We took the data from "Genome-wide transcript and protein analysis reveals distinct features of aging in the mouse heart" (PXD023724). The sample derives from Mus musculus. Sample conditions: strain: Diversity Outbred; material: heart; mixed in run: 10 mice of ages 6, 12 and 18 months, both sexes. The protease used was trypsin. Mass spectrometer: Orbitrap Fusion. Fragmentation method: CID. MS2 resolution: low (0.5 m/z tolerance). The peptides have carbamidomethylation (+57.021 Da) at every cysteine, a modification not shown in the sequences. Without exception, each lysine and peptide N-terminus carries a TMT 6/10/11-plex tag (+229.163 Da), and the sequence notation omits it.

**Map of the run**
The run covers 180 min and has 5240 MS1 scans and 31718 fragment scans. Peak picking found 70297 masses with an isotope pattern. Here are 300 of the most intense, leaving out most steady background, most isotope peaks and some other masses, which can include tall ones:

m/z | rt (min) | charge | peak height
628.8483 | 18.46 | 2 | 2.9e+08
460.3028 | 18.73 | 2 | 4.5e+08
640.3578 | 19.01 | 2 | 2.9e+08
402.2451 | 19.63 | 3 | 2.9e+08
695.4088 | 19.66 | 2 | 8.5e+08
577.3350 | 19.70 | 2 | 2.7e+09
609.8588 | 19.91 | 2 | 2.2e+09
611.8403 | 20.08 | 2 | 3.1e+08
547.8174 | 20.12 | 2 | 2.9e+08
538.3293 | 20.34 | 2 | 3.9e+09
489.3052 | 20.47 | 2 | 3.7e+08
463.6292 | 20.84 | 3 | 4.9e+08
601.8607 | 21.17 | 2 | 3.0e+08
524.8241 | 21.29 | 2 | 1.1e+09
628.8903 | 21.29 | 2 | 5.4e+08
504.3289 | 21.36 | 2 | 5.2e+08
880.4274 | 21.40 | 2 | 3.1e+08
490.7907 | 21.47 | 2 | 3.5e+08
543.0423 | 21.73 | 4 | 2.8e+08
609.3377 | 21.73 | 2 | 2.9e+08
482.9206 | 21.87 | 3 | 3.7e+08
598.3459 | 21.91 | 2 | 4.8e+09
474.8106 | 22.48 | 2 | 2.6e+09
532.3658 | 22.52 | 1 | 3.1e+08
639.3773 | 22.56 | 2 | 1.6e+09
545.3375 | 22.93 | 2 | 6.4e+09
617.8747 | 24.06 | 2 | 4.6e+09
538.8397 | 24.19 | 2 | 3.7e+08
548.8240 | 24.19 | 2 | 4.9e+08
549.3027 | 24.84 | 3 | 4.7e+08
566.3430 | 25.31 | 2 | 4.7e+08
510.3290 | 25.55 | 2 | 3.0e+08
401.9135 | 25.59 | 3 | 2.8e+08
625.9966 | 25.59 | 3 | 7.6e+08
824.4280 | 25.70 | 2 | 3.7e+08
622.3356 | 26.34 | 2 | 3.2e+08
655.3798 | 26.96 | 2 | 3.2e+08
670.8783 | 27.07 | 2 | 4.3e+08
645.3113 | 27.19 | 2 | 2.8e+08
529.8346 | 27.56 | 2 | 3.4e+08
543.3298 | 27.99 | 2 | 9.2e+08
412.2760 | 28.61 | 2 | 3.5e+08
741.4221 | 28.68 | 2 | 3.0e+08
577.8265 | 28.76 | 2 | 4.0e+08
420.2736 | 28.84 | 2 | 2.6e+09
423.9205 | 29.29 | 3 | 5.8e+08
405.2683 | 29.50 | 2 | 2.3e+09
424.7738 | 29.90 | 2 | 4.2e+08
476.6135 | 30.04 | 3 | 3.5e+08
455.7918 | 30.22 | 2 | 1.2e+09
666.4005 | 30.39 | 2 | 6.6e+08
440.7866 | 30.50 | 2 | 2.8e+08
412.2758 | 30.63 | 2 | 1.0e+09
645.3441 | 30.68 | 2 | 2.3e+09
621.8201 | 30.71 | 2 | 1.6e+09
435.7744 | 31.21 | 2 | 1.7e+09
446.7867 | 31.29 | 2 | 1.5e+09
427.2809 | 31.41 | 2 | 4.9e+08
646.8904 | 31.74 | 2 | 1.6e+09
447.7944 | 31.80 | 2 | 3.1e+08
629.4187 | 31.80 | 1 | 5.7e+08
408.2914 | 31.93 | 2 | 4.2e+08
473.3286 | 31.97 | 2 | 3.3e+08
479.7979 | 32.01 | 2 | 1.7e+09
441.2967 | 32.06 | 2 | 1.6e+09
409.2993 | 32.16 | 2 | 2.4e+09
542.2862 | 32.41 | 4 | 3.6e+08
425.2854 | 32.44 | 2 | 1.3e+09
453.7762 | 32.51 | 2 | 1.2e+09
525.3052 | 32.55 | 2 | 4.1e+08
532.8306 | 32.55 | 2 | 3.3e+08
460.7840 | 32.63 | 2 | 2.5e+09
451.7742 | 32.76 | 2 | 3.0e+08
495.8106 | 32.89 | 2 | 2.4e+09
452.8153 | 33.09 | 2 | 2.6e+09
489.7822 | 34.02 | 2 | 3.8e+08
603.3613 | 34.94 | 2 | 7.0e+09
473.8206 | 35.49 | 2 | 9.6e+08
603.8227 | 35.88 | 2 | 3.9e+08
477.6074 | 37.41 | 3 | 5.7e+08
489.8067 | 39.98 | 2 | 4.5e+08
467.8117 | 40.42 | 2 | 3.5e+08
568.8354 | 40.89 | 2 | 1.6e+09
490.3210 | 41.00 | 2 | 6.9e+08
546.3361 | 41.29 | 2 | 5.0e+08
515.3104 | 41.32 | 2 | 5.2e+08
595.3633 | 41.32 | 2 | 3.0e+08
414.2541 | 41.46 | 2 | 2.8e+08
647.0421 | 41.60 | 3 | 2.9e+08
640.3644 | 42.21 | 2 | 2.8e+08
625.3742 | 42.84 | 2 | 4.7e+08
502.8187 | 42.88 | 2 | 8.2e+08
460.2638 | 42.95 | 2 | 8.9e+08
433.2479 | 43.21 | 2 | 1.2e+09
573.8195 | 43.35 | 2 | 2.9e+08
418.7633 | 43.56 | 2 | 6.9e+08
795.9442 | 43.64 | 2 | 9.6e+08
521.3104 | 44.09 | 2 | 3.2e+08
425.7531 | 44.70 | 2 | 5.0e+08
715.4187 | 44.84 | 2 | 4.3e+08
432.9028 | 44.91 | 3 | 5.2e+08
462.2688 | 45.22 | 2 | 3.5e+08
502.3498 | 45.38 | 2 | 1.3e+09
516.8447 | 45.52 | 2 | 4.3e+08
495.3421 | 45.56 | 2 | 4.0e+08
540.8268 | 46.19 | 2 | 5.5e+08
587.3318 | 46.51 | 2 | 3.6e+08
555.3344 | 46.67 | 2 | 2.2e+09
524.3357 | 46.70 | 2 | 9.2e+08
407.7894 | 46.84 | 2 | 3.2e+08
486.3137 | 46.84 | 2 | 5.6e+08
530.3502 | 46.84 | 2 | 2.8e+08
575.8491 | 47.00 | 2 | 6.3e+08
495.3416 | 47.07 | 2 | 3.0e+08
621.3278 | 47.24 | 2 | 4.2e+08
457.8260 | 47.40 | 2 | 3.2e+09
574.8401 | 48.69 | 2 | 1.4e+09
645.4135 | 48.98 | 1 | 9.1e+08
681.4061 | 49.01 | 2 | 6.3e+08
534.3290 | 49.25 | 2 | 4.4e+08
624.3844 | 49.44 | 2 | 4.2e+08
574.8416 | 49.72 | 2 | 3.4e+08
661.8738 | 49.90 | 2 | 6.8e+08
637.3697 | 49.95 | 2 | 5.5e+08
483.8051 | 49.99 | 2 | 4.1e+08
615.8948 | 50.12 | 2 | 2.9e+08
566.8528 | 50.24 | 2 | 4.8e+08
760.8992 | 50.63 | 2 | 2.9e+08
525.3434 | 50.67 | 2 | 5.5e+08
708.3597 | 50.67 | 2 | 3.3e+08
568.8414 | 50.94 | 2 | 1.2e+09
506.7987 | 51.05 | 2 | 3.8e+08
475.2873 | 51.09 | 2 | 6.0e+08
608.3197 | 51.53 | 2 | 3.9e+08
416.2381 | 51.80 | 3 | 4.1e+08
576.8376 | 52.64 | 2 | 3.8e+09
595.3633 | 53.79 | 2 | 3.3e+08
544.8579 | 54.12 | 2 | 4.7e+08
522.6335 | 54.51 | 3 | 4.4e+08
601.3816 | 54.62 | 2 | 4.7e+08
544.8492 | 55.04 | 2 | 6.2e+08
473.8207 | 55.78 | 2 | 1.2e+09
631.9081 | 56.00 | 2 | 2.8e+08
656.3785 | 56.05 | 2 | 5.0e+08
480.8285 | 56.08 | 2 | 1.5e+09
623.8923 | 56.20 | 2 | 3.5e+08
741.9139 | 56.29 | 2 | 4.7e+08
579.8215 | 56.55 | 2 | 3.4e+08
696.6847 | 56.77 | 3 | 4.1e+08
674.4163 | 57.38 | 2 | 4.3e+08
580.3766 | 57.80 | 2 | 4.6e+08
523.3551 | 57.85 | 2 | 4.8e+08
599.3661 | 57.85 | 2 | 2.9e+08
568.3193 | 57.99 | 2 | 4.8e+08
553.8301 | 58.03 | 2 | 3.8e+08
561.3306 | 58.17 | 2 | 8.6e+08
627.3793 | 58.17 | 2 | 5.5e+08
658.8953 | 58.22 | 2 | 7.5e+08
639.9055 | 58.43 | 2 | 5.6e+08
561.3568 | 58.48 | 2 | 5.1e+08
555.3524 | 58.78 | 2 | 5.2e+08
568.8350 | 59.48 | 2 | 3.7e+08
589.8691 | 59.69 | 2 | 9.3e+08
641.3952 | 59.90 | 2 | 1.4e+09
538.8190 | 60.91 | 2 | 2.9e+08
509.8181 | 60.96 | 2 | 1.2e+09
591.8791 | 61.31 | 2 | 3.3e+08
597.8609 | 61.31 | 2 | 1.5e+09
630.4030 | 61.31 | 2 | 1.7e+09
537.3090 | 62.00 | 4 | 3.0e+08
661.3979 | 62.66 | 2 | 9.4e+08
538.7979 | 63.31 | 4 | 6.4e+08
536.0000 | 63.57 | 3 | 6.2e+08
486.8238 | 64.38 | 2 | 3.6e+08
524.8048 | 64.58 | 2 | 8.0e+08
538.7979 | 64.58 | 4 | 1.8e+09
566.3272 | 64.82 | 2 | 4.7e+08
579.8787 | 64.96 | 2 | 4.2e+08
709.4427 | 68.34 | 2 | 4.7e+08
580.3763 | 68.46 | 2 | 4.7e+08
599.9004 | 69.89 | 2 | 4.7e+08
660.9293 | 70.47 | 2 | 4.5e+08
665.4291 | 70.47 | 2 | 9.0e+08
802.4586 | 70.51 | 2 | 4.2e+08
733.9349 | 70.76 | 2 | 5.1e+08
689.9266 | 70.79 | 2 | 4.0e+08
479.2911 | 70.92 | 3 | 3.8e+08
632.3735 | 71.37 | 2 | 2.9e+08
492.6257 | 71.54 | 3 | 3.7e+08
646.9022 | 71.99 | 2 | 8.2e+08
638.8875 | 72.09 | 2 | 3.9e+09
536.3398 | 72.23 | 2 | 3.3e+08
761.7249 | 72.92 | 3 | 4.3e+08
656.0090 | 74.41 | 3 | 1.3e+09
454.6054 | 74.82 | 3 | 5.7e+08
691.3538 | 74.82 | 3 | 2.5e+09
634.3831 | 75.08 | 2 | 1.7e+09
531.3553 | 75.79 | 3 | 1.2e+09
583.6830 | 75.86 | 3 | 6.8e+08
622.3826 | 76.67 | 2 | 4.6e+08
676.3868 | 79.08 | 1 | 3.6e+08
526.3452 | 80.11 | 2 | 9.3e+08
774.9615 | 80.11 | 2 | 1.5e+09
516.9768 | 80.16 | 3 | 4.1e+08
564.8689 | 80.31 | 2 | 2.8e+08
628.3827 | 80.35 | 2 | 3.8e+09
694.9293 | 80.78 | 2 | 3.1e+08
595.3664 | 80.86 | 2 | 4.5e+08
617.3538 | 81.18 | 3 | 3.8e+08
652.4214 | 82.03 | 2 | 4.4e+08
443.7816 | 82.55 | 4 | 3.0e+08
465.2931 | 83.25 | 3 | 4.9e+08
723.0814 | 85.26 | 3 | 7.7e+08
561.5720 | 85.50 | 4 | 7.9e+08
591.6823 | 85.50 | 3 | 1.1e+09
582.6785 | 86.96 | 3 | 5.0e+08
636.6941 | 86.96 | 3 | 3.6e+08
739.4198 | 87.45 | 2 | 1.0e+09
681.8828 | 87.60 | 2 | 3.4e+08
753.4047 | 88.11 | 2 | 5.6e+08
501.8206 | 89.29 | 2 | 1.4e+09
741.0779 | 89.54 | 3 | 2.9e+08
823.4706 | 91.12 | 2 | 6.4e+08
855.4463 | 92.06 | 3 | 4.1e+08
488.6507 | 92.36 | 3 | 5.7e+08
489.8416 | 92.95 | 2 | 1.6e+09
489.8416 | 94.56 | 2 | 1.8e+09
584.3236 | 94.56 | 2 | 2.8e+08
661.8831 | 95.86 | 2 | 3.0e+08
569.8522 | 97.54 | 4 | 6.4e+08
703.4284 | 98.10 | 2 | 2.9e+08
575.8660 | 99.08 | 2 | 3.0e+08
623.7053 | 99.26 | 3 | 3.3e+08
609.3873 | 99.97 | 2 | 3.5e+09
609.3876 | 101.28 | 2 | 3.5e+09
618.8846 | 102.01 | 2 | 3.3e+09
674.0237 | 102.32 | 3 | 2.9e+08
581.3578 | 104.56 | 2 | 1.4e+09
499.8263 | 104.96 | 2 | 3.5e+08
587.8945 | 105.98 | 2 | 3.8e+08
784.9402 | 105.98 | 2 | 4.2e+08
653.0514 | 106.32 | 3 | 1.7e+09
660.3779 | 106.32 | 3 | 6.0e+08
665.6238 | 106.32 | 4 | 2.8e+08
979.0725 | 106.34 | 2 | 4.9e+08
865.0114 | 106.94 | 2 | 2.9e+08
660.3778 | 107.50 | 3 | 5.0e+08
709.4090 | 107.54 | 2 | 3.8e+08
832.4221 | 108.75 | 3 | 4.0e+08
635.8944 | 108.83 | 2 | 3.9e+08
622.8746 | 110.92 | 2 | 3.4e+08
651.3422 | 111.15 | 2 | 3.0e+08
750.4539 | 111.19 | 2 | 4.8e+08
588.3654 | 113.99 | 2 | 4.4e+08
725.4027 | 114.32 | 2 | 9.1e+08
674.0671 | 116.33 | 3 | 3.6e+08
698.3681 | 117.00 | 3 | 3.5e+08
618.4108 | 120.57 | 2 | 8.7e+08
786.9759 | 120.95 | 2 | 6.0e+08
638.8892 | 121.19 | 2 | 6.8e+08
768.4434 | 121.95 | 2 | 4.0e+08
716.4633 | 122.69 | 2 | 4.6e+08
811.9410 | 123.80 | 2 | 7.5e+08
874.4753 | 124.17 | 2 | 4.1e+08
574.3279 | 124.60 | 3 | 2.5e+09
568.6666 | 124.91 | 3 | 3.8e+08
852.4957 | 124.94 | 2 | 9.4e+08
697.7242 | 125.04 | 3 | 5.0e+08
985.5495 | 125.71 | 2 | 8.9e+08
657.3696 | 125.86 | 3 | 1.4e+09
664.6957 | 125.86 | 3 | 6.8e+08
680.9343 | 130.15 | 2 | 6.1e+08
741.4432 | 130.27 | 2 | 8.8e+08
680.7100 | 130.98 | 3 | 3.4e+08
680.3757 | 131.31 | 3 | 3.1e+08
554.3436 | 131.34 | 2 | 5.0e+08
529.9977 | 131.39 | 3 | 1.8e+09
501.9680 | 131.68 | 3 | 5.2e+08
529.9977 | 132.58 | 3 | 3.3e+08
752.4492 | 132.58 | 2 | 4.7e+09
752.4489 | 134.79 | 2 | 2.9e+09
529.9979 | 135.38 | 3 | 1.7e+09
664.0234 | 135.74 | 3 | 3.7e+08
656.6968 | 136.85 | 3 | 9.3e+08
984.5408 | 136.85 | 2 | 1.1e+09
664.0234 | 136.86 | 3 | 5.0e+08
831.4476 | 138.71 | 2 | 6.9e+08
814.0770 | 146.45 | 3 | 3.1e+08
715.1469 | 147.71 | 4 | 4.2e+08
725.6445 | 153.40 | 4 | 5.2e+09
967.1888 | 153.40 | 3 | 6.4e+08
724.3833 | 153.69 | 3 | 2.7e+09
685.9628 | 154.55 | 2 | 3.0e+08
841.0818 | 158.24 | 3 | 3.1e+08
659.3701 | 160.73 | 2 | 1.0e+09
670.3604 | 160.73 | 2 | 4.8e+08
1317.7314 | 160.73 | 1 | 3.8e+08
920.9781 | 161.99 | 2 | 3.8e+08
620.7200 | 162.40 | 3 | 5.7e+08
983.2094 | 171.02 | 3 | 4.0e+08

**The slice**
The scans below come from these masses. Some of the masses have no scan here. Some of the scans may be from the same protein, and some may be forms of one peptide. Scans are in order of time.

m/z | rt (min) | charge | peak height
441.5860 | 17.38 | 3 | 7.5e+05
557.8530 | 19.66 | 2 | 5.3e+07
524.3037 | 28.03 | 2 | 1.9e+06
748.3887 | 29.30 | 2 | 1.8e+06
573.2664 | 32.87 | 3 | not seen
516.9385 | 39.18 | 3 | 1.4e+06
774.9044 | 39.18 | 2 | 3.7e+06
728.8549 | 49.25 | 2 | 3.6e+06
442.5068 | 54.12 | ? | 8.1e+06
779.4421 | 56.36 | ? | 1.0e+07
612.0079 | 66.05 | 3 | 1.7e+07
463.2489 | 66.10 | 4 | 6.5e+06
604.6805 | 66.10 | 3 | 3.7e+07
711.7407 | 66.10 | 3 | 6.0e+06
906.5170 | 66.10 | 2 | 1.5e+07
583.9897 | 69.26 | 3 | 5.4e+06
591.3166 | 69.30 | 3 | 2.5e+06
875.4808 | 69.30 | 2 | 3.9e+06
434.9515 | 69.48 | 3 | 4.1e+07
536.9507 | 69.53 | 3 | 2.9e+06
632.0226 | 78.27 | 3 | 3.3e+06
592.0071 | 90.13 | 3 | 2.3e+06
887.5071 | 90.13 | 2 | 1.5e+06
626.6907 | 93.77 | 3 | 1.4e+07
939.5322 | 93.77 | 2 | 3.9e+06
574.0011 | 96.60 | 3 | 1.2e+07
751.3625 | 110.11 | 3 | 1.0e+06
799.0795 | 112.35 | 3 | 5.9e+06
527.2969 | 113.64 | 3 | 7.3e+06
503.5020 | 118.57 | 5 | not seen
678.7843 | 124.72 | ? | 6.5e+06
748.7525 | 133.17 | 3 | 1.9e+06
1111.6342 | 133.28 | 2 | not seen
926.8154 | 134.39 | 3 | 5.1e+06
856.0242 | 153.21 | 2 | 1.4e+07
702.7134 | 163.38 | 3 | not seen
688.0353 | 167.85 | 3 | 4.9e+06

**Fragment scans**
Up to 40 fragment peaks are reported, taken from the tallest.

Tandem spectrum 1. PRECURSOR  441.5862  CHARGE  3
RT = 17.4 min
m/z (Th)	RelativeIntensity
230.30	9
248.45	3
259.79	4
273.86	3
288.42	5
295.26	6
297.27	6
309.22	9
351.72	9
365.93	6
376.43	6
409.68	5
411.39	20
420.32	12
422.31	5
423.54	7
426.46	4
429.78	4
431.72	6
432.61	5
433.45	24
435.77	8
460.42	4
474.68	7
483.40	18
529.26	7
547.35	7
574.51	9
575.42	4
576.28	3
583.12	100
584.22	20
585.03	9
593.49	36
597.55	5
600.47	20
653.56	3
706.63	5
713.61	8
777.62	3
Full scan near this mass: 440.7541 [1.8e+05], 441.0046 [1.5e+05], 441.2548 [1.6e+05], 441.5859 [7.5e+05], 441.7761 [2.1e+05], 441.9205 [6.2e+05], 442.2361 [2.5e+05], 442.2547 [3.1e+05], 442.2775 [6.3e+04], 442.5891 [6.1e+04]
Peptide call: RCAICGK
Conf.: confident
Not ruled out: none in contention
Protein: Cysteine and glycine-rich protein 3 (Csrp3, P50462)
Peak assignments:
593.49: y3
433.45: y2
600.47: b3-NH3
309.22: b3 2+
376.43: y1
365.93: b4 2+
706.63: y4
777.62: y5

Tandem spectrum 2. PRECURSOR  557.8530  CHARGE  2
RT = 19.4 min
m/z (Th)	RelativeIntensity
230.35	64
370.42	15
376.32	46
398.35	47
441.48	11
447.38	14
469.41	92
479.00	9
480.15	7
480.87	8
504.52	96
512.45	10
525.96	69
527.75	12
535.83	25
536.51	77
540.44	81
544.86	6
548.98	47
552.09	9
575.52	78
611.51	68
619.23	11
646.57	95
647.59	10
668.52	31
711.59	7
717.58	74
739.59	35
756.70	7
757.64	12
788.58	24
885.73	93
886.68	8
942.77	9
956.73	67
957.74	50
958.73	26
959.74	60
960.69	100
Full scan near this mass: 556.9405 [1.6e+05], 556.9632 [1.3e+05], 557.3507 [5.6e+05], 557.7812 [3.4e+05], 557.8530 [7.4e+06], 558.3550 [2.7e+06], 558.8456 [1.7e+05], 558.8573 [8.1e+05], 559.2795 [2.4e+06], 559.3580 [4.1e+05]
Peptide call: PAAAAGAK
Conf.: confident
Not ruled out: none in contention
Protein: Histone H1.4 (H1-4, P43274) (or a close relative)
Peak assignments:
504.52: y3
646.57: y5
469.41: b3
540.44: b4
575.52: y4
717.58: y6
611.51: b5
548.98: p-H2O 2+
398.35: b2
376.32: y1
739.59: b7
668.52: b6
788.58: y7
370.42: a2
447.38: y2
441.48: a3
647.59: y5 M+1
512.45: a4
711.59: a7

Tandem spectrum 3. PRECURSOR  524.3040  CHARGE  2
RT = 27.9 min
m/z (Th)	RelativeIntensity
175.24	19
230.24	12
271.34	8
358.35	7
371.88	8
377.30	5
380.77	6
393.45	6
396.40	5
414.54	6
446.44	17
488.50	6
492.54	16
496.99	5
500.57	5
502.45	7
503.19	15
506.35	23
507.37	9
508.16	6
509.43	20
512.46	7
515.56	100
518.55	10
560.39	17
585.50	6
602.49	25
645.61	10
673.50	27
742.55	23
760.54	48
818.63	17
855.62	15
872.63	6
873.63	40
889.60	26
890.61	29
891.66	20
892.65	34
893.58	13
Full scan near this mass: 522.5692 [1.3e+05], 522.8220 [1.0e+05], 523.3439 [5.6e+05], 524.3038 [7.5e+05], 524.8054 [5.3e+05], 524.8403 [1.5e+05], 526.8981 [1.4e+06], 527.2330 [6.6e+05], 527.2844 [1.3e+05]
Peptide call: SENLSLR
Conf.: confident
Not ruled out: none in contention
Protein: Ras-interacting protein 1 (Rasip1, Q3U0S6)
Peak assignments:
515.56: p-H2O 2+
760.54: b5
873.63: b6
673.50: b4
602.49: y5
742.55: b5-H2O
175.24: y1
560.39: b3
446.44: b2
855.62: b6-H2O
271.34: y2-NH3
358.35: y3-NH3
585.50: y5-NH3
488.50: y4

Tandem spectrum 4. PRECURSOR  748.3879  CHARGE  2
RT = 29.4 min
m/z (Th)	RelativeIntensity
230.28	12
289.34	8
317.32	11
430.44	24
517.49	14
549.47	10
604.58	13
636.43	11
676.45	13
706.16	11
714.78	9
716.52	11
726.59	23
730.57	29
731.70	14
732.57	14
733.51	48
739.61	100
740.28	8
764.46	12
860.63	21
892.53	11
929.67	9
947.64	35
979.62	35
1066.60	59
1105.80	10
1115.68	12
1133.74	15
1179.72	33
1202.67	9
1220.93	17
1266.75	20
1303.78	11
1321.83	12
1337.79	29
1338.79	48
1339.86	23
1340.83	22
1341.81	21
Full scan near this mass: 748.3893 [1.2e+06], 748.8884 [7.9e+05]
Peptide call: SLSSQQSWSTR
Conf.: confident
Not ruled out: none in contention
Protein: LIM domain only 7 (Lmo7, A0AAQ4VMW3)
Peak assignments:
739.61: p-H2O 2+
1066.60: y9
947.64: b7
979.62: y8
1179.72: y10
430.44: b2
860.63: b6
1133.74: b8
732.57: b5
517.49: b3
604.58: b4
1321.83: b10
1115.68: b8-H2O
764.46: y6
317.32: b1
1303.78: b10-H2O
892.53: y7
636.43: y5
549.47: y4
1202.67: b9-H2O
929.67: b7-H2O
289.34: a1

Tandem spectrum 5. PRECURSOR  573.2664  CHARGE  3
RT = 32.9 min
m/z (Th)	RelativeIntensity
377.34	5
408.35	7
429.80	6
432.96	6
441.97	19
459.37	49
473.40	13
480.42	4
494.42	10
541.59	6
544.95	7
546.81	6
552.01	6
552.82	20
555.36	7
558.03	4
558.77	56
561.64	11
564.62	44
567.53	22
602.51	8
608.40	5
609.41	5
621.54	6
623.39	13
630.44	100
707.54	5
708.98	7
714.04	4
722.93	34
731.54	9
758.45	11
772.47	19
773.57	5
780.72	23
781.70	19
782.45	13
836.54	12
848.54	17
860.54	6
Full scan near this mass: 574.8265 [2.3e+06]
Peptide call: NDFTEEEEAQVR with a sodium ion in place of a proton (+21.982 Da); the site is not settled
Conf.: probable
Not ruled out: none in contention
Protein: S-phase kinase-associated protein 1 (Skp1, Q9WTX5)
Peak assignments:
630.44: y10 2+
558.77: b7 2+
459.37: b2
722.93: b10 2+
567.53: p-H2O 3+
772.47: b11 2+
441.97: y7 2+
623.39: b8 2+
473.40: y4
836.54: b5
494.42: b6 2+
731.54: y6
602.51: y5
707.54: b4
714.04: b10-H2O 2+

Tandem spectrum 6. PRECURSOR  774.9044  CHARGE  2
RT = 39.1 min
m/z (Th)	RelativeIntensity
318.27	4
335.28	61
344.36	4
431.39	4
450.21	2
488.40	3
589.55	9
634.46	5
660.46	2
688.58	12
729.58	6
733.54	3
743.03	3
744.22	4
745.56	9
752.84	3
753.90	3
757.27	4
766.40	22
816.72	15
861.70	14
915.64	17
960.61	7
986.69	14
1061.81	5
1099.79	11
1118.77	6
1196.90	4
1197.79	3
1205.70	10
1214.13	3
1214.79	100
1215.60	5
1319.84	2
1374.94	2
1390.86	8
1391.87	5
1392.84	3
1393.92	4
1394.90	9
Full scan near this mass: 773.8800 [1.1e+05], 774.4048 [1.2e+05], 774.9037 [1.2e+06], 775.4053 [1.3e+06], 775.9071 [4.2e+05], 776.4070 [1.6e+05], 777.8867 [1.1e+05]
Peptide call: NSGTVGAVALDCR
Conf.: confident
Not ruled out: none in contention
Protein: Isoaspartyl peptidase/L-asparaginase (Asrgl1, Q8C0M9)
Peak assignments:
1214.79: b11
335.28: y2
915.64: b8
816.72: b7
861.70: y8
986.69: b9
688.58: b5
1099.79: b10
1205.70: y12
589.55: b4
745.56: b6
960.61: y9
1118.77: y11
1215.60: b11 M+1
1061.81: y10
634.46: y5
1196.90: b11-H2O
431.39: b2
344.36: b1
318.27: y2-NH3
733.54: y6
488.40: b3
450.21: y3
1374.94: b12
660.46: a5

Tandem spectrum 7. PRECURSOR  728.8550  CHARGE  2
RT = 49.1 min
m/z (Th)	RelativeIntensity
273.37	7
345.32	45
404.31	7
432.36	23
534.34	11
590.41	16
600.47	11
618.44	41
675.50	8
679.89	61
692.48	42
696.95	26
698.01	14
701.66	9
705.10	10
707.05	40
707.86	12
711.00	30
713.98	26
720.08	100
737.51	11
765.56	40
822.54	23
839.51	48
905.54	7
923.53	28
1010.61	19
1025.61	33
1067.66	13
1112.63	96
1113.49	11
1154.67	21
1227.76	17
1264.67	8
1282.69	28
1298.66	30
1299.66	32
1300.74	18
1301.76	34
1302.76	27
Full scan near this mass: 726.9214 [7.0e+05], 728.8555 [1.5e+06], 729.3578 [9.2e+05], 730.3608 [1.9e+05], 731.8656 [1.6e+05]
Peptide call: N(+0.98)SWFGTSGSQR
Conf.: confident
Not ruled out: none in contention
Protein: Serine protease HTRA2, mitochondrial (Htra2, Q9JIY5)
Peak assignments:
720.08: p-H2O 2+
1112.63: y10
839.51: y8
345.32: b1
692.48: y7
618.44: b3
765.56: b4
1025.61: y9
1282.69: b10
923.53: b6
822.54: b5
432.36: b2
1154.67: b9
1010.61: b7
590.41: a3
1067.66: b8
534.34: y5
737.51: a4
600.47: b3-H2O
1113.49: y10 M+1
1264.67: b10-H2O
675.50: y7-NH3
905.54: b6-H2O
404.31: a2

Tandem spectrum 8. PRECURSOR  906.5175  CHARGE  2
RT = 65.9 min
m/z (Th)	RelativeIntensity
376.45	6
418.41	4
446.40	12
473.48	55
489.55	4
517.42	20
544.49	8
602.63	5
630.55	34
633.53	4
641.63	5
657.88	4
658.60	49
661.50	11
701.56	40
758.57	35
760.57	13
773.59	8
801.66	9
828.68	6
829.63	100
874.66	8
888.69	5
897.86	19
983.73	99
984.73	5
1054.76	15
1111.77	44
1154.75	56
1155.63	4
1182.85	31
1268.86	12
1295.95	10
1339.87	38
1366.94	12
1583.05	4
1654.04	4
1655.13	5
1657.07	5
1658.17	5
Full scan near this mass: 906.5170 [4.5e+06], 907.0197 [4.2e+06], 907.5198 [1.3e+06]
Peptide call: SEALAGAPLDNAPK
Conf.: confident
Not ruled out: none in contention
Protein: Large ribosomal subunit protein bL12m (Mrpl12, Q9DB15)
Peak assignments:
829.63: b7
983.73: y7
1154.75: b10
473.48: y2
658.60: y4
1111.77: y9
701.56: b5
1339.87: b12
758.57: b6
630.55: b4
1182.85: y10
517.42: b3
897.86: p-H2O 2+
1054.76: y8
446.40: b2
1268.86: b11
1366.94: y12
1295.95: y11
801.66: a7
773.59: y5
544.49: y3
376.45: y1
602.63: a4
984.73: y7 M+1
641.63: y4-NH3
418.41: a2
1155.63: b10 M+1
489.55: a3

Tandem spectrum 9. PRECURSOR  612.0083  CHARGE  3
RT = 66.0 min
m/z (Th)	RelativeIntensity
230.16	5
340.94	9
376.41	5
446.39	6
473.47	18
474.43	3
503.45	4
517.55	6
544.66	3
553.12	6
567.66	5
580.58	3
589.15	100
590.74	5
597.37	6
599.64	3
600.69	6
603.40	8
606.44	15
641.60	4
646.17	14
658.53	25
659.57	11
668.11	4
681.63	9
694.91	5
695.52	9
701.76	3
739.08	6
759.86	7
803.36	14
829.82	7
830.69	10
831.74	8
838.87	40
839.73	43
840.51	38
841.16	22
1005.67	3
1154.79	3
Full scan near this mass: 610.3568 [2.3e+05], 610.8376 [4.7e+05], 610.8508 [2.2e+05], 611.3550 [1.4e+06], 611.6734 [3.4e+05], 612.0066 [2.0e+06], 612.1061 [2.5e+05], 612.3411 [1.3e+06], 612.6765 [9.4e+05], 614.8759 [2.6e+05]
Relative to scan 8, the neutral mass is about 21.98 Da heavier. Recurring here: scan 8's b2, b3, y1, y2 and y4. Moved by the same mass: that scan's y7 to 1005.67.
Peptide call: SEALAGAPLDNAPK with a sodium ion in place of a proton (+21.982 Da) (unlocalised)
Conf.: probable
Not ruled out: none in contention
Protein: Large ribosomal subunit protein bL12m (Mrpl12, Q9DB15)
Peak assignments:
589.15: b10 2+
658.53: y4
473.47: y2
606.44: p-H2O 3+
646.17: b11 2+
681.63: b12 2+
517.55: b3
446.39: b2
694.91: y12 2+
376.41: y1
567.66: y9 2+
503.45: y7 2+
641.60: y4-NH3
1005.67: y7
474.43: y2 M+1

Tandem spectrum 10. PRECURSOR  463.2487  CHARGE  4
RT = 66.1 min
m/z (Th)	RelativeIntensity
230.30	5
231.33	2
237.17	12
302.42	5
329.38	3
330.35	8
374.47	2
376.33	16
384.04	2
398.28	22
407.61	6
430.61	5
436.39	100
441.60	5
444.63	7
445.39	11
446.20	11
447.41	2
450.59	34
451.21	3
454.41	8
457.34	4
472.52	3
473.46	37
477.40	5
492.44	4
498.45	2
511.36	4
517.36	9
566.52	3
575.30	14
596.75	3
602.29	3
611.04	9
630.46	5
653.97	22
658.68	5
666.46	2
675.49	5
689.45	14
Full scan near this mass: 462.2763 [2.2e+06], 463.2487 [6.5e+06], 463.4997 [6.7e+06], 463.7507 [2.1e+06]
Against scan 8, the neutral mass is about 37.95 Da heavier. Shared peaks include scan 8's b2, b3, b4, y1 and y2.
Peptide call: SEALAGAPLDNAPK + a calcium ion in place of two protons (+37.947 Da) (site open)
Conf.: probable
Not ruled out: none in contention
Protein: Large ribosomal subunit protein bL12m (Mrpl12, Q9DB15)
Peak assignments:
473.46: y2
653.97: b11 2+
376.33: y1
689.45: b12 2+
575.30: y9 2+
237.17: y2 2+
446.20: b2
611.04: y10 2+
517.36: b3
630.46: b4

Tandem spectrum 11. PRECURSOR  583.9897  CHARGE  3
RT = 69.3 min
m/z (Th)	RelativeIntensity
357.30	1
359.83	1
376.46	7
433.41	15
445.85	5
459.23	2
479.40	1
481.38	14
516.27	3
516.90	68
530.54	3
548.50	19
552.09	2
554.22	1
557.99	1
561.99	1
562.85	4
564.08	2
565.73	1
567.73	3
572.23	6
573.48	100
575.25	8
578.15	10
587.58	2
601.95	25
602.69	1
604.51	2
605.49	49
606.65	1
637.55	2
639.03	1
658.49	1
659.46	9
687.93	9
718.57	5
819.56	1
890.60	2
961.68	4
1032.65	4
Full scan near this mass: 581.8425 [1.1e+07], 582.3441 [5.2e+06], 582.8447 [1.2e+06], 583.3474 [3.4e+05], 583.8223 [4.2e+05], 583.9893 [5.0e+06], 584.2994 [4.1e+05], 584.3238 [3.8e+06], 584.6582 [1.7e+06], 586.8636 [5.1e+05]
Peptide call: QQEGFAAALGDGK
Conf.: confident
Not ruled out: none in contention
Protein: Large ribosomal subunit protein bL20m (Mrpl20, Q9CQL4)
Peak assignments:
573.48: b9 2+
516.90: b8 2+
605.49: y4
601.95: b10 2+
548.50: y3
433.41: y2
481.38: b7 2+
578.15: p-H2O 3+
687.93: b12 2+
659.46: b11 2+
376.46: y1
445.85: b6 2+
718.57: y5
1032.65: b8
961.68: b7
530.54: y3-H2O
890.60: b6
606.65: y4 M+1

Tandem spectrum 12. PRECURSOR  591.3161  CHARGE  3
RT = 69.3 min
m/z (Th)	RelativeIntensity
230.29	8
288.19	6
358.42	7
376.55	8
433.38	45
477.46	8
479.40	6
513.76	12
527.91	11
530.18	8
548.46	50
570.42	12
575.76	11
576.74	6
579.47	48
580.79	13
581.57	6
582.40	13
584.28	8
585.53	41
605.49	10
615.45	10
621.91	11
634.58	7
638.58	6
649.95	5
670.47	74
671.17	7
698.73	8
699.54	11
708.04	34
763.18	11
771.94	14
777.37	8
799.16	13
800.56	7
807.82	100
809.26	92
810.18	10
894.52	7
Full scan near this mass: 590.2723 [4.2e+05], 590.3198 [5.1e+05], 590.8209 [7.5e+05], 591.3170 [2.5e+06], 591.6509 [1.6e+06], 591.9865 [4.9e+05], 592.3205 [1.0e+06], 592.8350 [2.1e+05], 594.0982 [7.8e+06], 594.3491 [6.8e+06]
Peptide call: none found

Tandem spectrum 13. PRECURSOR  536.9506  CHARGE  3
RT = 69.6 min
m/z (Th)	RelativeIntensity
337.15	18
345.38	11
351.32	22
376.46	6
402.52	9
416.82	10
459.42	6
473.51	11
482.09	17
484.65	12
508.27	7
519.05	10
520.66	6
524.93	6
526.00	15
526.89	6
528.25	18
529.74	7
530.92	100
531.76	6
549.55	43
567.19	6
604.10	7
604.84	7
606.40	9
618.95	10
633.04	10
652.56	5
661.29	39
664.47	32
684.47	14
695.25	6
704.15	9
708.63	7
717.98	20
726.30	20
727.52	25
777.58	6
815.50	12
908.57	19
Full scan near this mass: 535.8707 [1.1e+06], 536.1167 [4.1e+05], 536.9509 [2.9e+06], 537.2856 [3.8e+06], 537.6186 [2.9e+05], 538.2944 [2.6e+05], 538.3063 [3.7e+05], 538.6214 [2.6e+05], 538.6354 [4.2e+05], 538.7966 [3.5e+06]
Peptide call: DRAEMIDFNIR
Conf.: confident
Not ruled out: none in contention
Protein: Junctional adhesion molecule B (Jam2, Q9JI59)
Peak assignments:
530.92: b7 2+
549.55: y4
661.29: b9 2+
664.47: y5
351.32: b4 2+
717.98: b10 2+
908.57: y7
684.47: b4-NH3
815.50: b5-NH3
473.51: b6 2+ or a2
345.38: b1
416.82: b5 2+
633.04: y10 2+
402.52: y3
777.58: y6
652.56: b9-H2O 2+

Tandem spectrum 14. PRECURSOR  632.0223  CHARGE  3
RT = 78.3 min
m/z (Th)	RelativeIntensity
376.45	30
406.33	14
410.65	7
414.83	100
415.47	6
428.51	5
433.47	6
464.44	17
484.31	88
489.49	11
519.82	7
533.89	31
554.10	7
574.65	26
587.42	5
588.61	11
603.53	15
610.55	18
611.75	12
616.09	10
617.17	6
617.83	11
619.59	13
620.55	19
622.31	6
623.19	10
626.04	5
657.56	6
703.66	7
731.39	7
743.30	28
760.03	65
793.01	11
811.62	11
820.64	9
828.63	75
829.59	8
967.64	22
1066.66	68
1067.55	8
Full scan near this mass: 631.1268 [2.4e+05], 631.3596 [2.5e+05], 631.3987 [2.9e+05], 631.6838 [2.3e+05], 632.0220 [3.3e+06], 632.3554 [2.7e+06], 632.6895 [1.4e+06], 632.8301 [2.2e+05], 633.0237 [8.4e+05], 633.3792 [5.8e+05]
Peptide call: EANIYM(+15.99)VPQNIK
Conf.: confident
Not ruled out: none in contention
Protein: Dysferlin (Dysf, Q9ESD7)
Peak assignments:
414.83: y5 2+
484.31: b6 2+
828.63: y5
1066.66: b7
760.03: b11 2+
533.89: b7 2+
376.45: y1
967.64: b6
464.44: y6 2+
603.53: y3
619.59: y8 2+
489.49: y2
811.62: y5-NH3
820.64: b5
829.59: y5 M+1
1067.55: b7 M+1
703.66: b10 2+
657.56: b4

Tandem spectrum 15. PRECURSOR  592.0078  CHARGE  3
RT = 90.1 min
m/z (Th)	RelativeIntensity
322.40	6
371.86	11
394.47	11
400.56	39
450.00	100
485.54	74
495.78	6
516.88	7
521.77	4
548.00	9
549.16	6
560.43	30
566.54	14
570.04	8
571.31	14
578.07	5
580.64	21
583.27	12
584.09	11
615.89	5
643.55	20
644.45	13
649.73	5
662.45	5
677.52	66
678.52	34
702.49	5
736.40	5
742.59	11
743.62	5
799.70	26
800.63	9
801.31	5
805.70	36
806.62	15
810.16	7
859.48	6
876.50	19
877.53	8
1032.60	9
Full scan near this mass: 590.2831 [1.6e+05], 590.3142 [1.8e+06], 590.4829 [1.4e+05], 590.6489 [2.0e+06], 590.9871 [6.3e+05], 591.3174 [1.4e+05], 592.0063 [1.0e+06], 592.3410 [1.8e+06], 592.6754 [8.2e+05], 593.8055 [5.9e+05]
Peptide call: ATAAVVGVAQPYLER
Conf.: confident
Not ruled out: none in contention
Protein: Cartilage intermediate layer protein 2 (Cilp2, D3Z7H8)
Peak assignments:
450.00: b8 2+
485.54: b9 2+
677.52: y5
400.56: b7 2+
805.70: y6
678.52: y5 M+1
799.70: b7
580.64: y4
643.55: b5
876.50: y7
806.62: y6 M+1
566.54: y10 2+
742.59: b6
371.86: b6 2+
1032.60: y9
877.53: y7 M+1
516.88: y9 2+
859.48: y7-NH3
615.89: y11 2+
743.62: b6 M+1
736.40: b13 2+

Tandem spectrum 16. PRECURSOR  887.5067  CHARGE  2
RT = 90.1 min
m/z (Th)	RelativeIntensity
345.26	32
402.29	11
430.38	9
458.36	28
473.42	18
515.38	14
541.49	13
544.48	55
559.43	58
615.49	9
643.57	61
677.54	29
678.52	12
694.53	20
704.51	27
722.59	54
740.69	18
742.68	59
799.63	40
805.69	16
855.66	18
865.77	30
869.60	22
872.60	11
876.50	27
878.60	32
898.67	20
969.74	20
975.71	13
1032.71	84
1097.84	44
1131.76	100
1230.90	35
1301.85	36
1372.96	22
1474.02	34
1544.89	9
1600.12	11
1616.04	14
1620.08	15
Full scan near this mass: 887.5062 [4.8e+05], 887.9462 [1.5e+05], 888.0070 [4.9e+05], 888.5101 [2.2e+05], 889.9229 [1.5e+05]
The same neutral mass as scan 15, at another charge and at about the same time. Shared peaks include scan 15's b5, b6, b7, y5, y6, y7 and y9.
Peptide call: ATAAVVGVAQPYLER
Conf.: confident
Not ruled out: none in contention
Protein: Cartilage intermediate layer protein 2 (Cilp2, D3Z7H8)
Peak assignments:
1131.76: y10
1032.71: y9
643.57: b5
742.68: b6
544.48: b4
1097.84: b10
799.63: b7
1301.85: y12
1230.90: y11
1474.02: y14
878.60: p-H2O 2+
677.54: y5
876.50: y7
1372.96: y13
898.67: b8
969.74: b9
473.42: b3
805.69: y6
975.71: y8
678.52: y5 M+1
402.29: b2
1600.12: b14
615.49: a5

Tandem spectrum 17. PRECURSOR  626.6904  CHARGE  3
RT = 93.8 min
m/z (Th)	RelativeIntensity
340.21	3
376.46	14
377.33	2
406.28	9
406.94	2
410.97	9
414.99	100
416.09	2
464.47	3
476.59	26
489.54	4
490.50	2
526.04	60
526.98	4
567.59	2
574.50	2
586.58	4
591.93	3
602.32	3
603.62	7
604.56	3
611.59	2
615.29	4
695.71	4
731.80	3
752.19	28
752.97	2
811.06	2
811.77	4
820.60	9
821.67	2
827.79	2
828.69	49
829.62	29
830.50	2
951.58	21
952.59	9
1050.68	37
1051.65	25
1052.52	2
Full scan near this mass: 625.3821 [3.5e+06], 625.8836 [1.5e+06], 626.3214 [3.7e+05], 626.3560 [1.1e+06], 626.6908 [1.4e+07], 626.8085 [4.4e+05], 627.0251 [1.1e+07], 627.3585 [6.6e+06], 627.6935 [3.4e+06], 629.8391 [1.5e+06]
Against scan 14, this peptide measures about 16.00 Da lighter. Shared peaks include that scan's b5, y1, y2, y3, y5, y5 2+ and y6 2+. Moved by the same mass, divided by the ion's charge: scan 14's b6 to 951.58, b6 2+ to 476.59, b7 to 1050.68, b7 2+ to 526.04, b10 2+ to 695.71.
Peptide call: EANIYMVPQNIK
Conf.: confident
Not ruled out: none in contention
Protein: Dysferlin (Dysf, Q9ESD7)
Peak assignments:
414.99: y5 2+
526.04: b7 2+
828.69: y5
1050.68: b7
829.62: y5 M+1
752.19: b11 2+
476.59: b6 2+
1051.65: b7 M+1
951.58: b6
376.46: y1
410.97: b5 2+
820.60: b5
952.59: b6 M+1
603.62: y3
695.71: b10 2+
489.54: y2
586.58: y3-NH3
604.56: y3 M+1
464.47: y6 2+
377.33: y1 M+1
611.59: y8 2+
821.67: b5 M+1

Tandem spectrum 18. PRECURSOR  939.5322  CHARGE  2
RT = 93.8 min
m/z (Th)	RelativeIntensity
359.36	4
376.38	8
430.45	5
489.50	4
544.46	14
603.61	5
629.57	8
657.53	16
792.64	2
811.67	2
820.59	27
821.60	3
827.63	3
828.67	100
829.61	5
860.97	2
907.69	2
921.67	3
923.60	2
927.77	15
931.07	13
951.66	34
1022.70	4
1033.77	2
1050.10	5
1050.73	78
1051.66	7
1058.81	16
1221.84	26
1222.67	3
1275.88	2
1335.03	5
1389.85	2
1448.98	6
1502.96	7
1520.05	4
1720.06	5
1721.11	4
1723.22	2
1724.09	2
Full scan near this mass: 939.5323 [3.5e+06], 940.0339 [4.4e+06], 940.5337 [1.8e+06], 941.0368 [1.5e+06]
The same neutral mass as scan 17, in a different charge state and at about the same time. Shared peaks include scan 17's b5, b6, b7, y1, y2, y3 and y5.
Peptide call: EANIYMVPQNIK
Conf.: confident
Not ruled out: none in contention
Protein: Dysferlin (Dysf, Q9ESD7)
Peak assignments:
828.67: y5
1050.73: b7
951.66: b6
820.59: b5
1221.84: y8
657.53: b4
1058.81: y7
927.77: y6
544.46: b3
376.38: y1
629.57: a4
1051.66: b7 M+1
1448.98: y10
603.61: y3
1335.03: y9
829.61: y5 M+1
430.45: b2
1520.05: y11
1022.70: a7
359.36: b1
489.50: y2
821.60: b5 M+1
1222.67: y8 M+1
1389.85: b10
792.64: a5
1275.88: b9
1033.77: b7-NH3
811.67: y5-NH3
923.60: a6

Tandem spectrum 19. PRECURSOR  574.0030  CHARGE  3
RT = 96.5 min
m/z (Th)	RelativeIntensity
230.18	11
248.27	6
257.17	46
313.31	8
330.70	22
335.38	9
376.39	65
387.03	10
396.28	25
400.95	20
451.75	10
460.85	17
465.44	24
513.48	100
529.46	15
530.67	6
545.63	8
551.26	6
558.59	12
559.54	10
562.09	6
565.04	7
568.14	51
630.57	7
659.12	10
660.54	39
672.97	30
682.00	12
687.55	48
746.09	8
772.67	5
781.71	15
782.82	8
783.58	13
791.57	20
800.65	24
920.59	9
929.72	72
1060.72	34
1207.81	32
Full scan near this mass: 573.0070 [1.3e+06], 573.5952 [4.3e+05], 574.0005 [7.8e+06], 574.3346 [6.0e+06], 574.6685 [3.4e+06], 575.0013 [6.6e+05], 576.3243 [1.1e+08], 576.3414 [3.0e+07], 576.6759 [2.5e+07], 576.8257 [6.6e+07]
Peptide call: TVVTGIEMFHK
Conf.: confident
Not ruled out: none in contention
Protein: Elongation factor Tu, mitochondrial (Tufm, Q8BFR5)
Peak assignments:
513.48: y2
929.72: b7
376.39: y1
568.14: p-H2O 3+
687.55: b5
257.17: y2 2+
660.54: y3
1060.72: b8
1207.81: b9
672.97: b10 2+
396.28: y4 2+
800.65: b6
465.44: b7 2+
791.57: y4
400.95: b6 2+
460.85: y5 2+
529.46: b3
335.38: b5-H2O 2+
920.59: y5
630.57: b4
772.67: a6

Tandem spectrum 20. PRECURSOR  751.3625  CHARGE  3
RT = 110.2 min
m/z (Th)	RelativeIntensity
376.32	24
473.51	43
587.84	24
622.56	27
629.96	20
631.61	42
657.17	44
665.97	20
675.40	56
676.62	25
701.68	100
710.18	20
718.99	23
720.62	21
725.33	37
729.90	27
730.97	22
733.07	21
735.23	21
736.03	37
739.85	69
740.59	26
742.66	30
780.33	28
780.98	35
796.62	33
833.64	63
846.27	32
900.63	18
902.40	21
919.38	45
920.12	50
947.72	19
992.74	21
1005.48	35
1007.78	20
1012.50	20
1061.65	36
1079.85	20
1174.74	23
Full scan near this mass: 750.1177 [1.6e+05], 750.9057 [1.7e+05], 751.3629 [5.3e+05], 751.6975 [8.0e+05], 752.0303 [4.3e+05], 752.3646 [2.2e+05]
Peptide call: none found

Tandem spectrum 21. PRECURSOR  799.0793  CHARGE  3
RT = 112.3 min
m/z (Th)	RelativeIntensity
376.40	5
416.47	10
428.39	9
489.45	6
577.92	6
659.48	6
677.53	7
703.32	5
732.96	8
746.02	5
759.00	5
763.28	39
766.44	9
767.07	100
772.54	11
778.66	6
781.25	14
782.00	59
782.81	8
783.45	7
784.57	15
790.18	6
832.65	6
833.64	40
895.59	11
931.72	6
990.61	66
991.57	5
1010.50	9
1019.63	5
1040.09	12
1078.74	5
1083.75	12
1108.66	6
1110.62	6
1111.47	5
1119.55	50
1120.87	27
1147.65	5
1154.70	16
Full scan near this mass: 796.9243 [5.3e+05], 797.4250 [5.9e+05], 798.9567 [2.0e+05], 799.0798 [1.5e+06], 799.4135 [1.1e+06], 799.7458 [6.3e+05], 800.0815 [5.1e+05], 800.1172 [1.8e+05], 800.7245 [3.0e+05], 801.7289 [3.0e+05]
Peptide call: SVPMSTVFYPSDGVATEK with a sodium ion in place of a proton (+21.982 Da); the site is not settled
Conf.: probable
Not ruled out: none in contention
Protein: Transketolase (Tkt, P40142)
Peak assignments:
990.61: y16 2+
782.00: b12 2+
833.64: y6
1154.70: y9
1040.09: y17 2+
895.59: b15 2+
416.47: b2
1010.50: b17 2+
732.96: y11 2+
677.53: y4
931.72: b7
577.92: y9 2+
832.65: b6
376.40: y1
1078.74: b8

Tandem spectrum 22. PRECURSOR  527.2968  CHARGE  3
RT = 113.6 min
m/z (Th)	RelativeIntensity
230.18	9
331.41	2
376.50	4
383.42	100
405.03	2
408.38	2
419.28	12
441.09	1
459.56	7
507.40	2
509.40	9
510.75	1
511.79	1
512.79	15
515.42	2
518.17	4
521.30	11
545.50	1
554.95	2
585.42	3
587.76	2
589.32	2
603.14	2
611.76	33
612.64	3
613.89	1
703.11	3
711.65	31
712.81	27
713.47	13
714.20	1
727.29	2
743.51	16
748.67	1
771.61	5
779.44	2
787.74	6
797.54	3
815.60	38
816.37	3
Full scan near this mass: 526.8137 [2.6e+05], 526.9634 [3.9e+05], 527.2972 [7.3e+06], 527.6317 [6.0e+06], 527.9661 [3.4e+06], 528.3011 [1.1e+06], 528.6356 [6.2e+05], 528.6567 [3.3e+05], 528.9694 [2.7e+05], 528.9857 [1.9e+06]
Peptide call: ELLTEFGYK with a sodium ion in place of a proton (+21.982 Da) (unlocalised)
Conf.: possible
Not ruled out: none in contention
Protein: Elongation factor Tu, mitochondrial (Tufm, Q8BFR5), if the peptide is right
Peak assignments:
611.76: y8 2+
743.51: y4
419.28: b5 2+
521.30: b7 2+ or y2-H2O
376.50: y1
585.42: b3

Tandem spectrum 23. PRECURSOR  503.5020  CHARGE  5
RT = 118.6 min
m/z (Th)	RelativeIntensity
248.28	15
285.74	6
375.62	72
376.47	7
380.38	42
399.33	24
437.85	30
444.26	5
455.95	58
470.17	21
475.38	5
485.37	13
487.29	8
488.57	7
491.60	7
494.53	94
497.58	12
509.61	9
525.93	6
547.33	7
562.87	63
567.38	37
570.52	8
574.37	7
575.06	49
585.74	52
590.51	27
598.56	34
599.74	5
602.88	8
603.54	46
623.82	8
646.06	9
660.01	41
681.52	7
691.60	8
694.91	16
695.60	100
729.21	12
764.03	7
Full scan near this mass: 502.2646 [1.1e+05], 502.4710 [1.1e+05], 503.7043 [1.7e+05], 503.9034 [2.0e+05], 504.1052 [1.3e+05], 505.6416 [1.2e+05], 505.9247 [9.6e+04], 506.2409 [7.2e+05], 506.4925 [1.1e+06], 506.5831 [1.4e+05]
Peptide call: no peptide assigned

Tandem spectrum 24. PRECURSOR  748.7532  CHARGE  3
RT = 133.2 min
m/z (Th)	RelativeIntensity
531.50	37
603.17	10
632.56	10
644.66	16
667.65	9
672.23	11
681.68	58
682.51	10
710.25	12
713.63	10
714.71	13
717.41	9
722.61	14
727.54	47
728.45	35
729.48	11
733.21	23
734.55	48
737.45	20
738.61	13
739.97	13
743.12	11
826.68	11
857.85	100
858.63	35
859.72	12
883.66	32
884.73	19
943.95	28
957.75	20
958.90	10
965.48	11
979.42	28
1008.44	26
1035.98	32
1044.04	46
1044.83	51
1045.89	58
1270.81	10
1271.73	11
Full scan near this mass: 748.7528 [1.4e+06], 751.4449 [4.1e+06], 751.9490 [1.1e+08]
Peptide call: none found

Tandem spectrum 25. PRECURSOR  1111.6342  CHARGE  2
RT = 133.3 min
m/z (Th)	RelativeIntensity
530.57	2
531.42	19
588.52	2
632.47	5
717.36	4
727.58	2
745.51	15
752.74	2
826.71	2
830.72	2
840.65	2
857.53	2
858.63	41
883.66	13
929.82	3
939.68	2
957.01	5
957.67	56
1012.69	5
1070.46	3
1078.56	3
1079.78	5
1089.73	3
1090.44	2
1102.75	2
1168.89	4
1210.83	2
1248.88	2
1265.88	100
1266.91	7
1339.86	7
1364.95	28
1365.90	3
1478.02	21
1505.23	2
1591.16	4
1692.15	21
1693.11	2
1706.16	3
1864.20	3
Peptide call: EGDTIIVPGVEGPIVTQIR
Conf.: confident
Not ruled out: none in contention
Protein: Eukaryotic translation initiation factor 5B (Eif5b, Q05D44)
Peak assignments:
1265.88: y12
957.67: b7
858.63: b6
1364.95: y13
1692.15: y16
1478.02: y14
531.42: b3
745.51: b5
883.66: y8
1266.91: y12 M+1
1339.86: b11
632.47: b4
1012.69: y9
1168.89: y11
1591.16: y15
1365.90: y13 M+1
929.82: a7
1706.16: b15
1864.20: y18
1102.75: p-H2O 2+
1248.88: y12-NH3
939.68: b7-H2O
727.58: b5-H2O
830.72: a6
1210.83: b10
826.71: y7
1693.11: y16 M+1
840.65: b6-H2O

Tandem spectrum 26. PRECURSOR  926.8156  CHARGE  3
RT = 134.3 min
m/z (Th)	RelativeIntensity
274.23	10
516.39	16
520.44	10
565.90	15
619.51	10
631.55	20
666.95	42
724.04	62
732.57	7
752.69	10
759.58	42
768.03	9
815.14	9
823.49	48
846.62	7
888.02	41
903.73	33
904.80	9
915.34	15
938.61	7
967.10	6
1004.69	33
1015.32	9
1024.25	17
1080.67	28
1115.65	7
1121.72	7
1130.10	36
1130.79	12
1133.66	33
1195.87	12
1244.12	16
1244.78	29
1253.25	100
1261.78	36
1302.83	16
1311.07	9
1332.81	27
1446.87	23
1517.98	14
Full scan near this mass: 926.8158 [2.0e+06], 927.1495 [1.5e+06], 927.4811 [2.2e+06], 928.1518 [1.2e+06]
Peptide call: KWEEVMANAQETGNLVMDVR
Conf.: confident
Not ruled out: none in contention
Protein: LIM domain only 7 (Lmo7, A0AAQ4VMW3)
Peak assignments:
1253.25: b18 2+
724.04: y13 2+ or b8 2+
823.49: b10 2+
666.95: y12 2+
759.58: y14 2+ or b9 2+
888.02: b11 2+
1261.78: y11
1130.10: b16 2+
1133.66: y10
1004.69: y9
903.73: y8
1080.67: b15 2+
1332.81: y12 or b7
1446.87: y13 or b8
631.55: y11 2+ or b6 2+
1024.25: b14 2+
1302.83: b19 2+
516.39: b4 2+
565.90: b5 2+
1517.98: b9 or y14
1195.87: b17 2+
1130.79: b5
520.44: y4
619.51: y5
274.23: y2
1015.32: b14-H2O 2+
904.80: y8 M+1
938.61: b12 2+
732.57: y6
846.62: y7
1115.65: y10-H2O
967.10: b13 2+

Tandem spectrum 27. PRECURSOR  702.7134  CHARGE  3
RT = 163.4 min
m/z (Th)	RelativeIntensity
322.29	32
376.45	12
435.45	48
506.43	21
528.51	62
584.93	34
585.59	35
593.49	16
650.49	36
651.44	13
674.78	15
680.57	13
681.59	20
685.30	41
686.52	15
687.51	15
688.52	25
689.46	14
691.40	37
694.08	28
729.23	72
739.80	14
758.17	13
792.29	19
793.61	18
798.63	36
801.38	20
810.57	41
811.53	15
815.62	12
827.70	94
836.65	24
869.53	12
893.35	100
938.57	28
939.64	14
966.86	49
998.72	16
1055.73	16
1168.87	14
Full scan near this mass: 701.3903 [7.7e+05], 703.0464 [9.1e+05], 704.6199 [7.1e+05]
Peptide call: EAALALAEGLQCGSALFR
Conf.: confident
Not ruled out: none in contention
Protein: Deoxyhypusine hydroxylase (Dohh, Q99LN9)
Peak assignments:
893.35: b16 2+
827.70: b15-H2O 2+
729.23: b12 2+
528.51: b9 2+
966.86: b17 2+
435.45: y3
810.57: y7
650.49: y6
798.63: b6
584.93: b10 2+
322.29: y2
938.57: y8
836.65: b15 2+
506.43: y4
801.38: b14 2+
792.29: b14-H2O 2+
998.72: b8
593.49: y5
1055.73: b9
811.53: y7 M+1
939.64: y8 M+1
1168.87: b10
651.44: y6 M+1
869.53: b7

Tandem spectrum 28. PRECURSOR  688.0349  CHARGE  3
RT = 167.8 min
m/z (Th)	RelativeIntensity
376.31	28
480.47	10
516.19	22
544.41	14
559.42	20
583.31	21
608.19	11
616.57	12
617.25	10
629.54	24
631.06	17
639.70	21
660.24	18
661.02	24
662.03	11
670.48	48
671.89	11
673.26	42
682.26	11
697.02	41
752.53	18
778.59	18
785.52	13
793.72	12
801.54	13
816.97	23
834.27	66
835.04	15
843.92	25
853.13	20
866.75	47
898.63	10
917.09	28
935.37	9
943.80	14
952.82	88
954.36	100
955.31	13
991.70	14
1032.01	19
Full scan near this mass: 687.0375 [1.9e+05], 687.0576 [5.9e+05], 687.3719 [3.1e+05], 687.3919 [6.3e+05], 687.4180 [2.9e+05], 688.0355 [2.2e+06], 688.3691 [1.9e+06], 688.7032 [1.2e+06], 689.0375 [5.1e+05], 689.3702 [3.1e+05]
Peptide call: none found

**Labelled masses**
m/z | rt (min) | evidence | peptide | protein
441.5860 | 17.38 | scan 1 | RCAICGK | Csrp3
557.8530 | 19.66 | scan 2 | PAAAAGAK | H1-4 (or a close relative)
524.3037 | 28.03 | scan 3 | SENLSLR | Rasip1
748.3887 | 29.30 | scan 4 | SLSSQQSWSTR | Lmo7
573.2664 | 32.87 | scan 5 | NDFTEEEEAQVR with a sodium ion in place of a proton (+21.982 Da); the site is not settled | Skp1
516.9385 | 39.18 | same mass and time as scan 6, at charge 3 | NSGTVGAVALDCR | Asrgl1
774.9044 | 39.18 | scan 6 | NSGTVGAVALDCR | Asrgl1
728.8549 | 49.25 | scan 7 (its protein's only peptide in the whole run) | N(+0.98)SWFGTSGSQR | Htra2 (rests on one peptide)
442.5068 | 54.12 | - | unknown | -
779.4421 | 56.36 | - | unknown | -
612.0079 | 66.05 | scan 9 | SEALAGAPLDNAPK, carrying a sodium ion in place of a proton (+21.982 Da) at an undetermined site | Mrpl12
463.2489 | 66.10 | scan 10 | SEALAGAPLDNAPK and a calcium ion in place of two protons (+37.947 Da), position not fixed by the fragments | Mrpl12
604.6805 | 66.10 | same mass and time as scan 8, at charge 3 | SEALAGAPLDNAPK | Mrpl12
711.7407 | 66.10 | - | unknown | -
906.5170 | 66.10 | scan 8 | SEALAGAPLDNAPK | Mrpl12
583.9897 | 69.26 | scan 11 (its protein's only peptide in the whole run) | QQEGFAAALGDGK | Mrpl20 (rests on one peptide)
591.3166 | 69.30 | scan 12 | unknown | -
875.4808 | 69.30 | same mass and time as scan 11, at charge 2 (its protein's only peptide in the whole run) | QQEGFAAALGDGK | Mrpl20 (rests on one peptide)
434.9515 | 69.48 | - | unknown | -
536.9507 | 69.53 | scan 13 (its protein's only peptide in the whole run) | DRAEMIDFNIR | Jam2 (rests on one peptide)
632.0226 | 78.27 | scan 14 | EANIYM(+15.99)VPQNIK | Dysf
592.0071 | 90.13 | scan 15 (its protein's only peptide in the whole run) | ATAAVVGVAQPYLER | Cilp2 (rests on one peptide)
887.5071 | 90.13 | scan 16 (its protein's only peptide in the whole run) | ATAAVVGVAQPYLER | Cilp2 (rests on one peptide)
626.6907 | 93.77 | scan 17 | EANIYMVPQNIK | Dysf
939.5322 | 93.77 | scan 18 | EANIYMVPQNIK | Dysf
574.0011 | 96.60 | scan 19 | TVVTGIEMFHK | Tufm
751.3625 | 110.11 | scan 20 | unknown | -
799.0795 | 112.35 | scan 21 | SVPMSTVFYPSDGVATEK and a sodium ion in place of a proton (+21.982 Da), position not fixed by the fragments | Tkt
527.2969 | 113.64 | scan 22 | ELLTEFGYK with a sodium ion in place of a proton (+21.982 Da); the site is not settled (only a guess) | Tufm, if the peptide is right
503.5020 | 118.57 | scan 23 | unknown | -
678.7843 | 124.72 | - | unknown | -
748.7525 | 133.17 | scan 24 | unknown | -
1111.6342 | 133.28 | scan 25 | EGDTIIVPGVEGPIVTQIR | Eif5b
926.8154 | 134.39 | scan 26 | KWEEVMANAQETGNLVMDVR | Lmo7
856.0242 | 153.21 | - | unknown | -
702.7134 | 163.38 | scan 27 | EAALALAEGLQCGSALFR | Dohh
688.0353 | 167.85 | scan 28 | unknown | -

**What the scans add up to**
- Scans 4 and 26: 2 peptides of LIM domain only 7 (Lmo7, A0AAQ4VMW3). These scans cover residues 871-881 and 1097-1116 of its 1713 residues.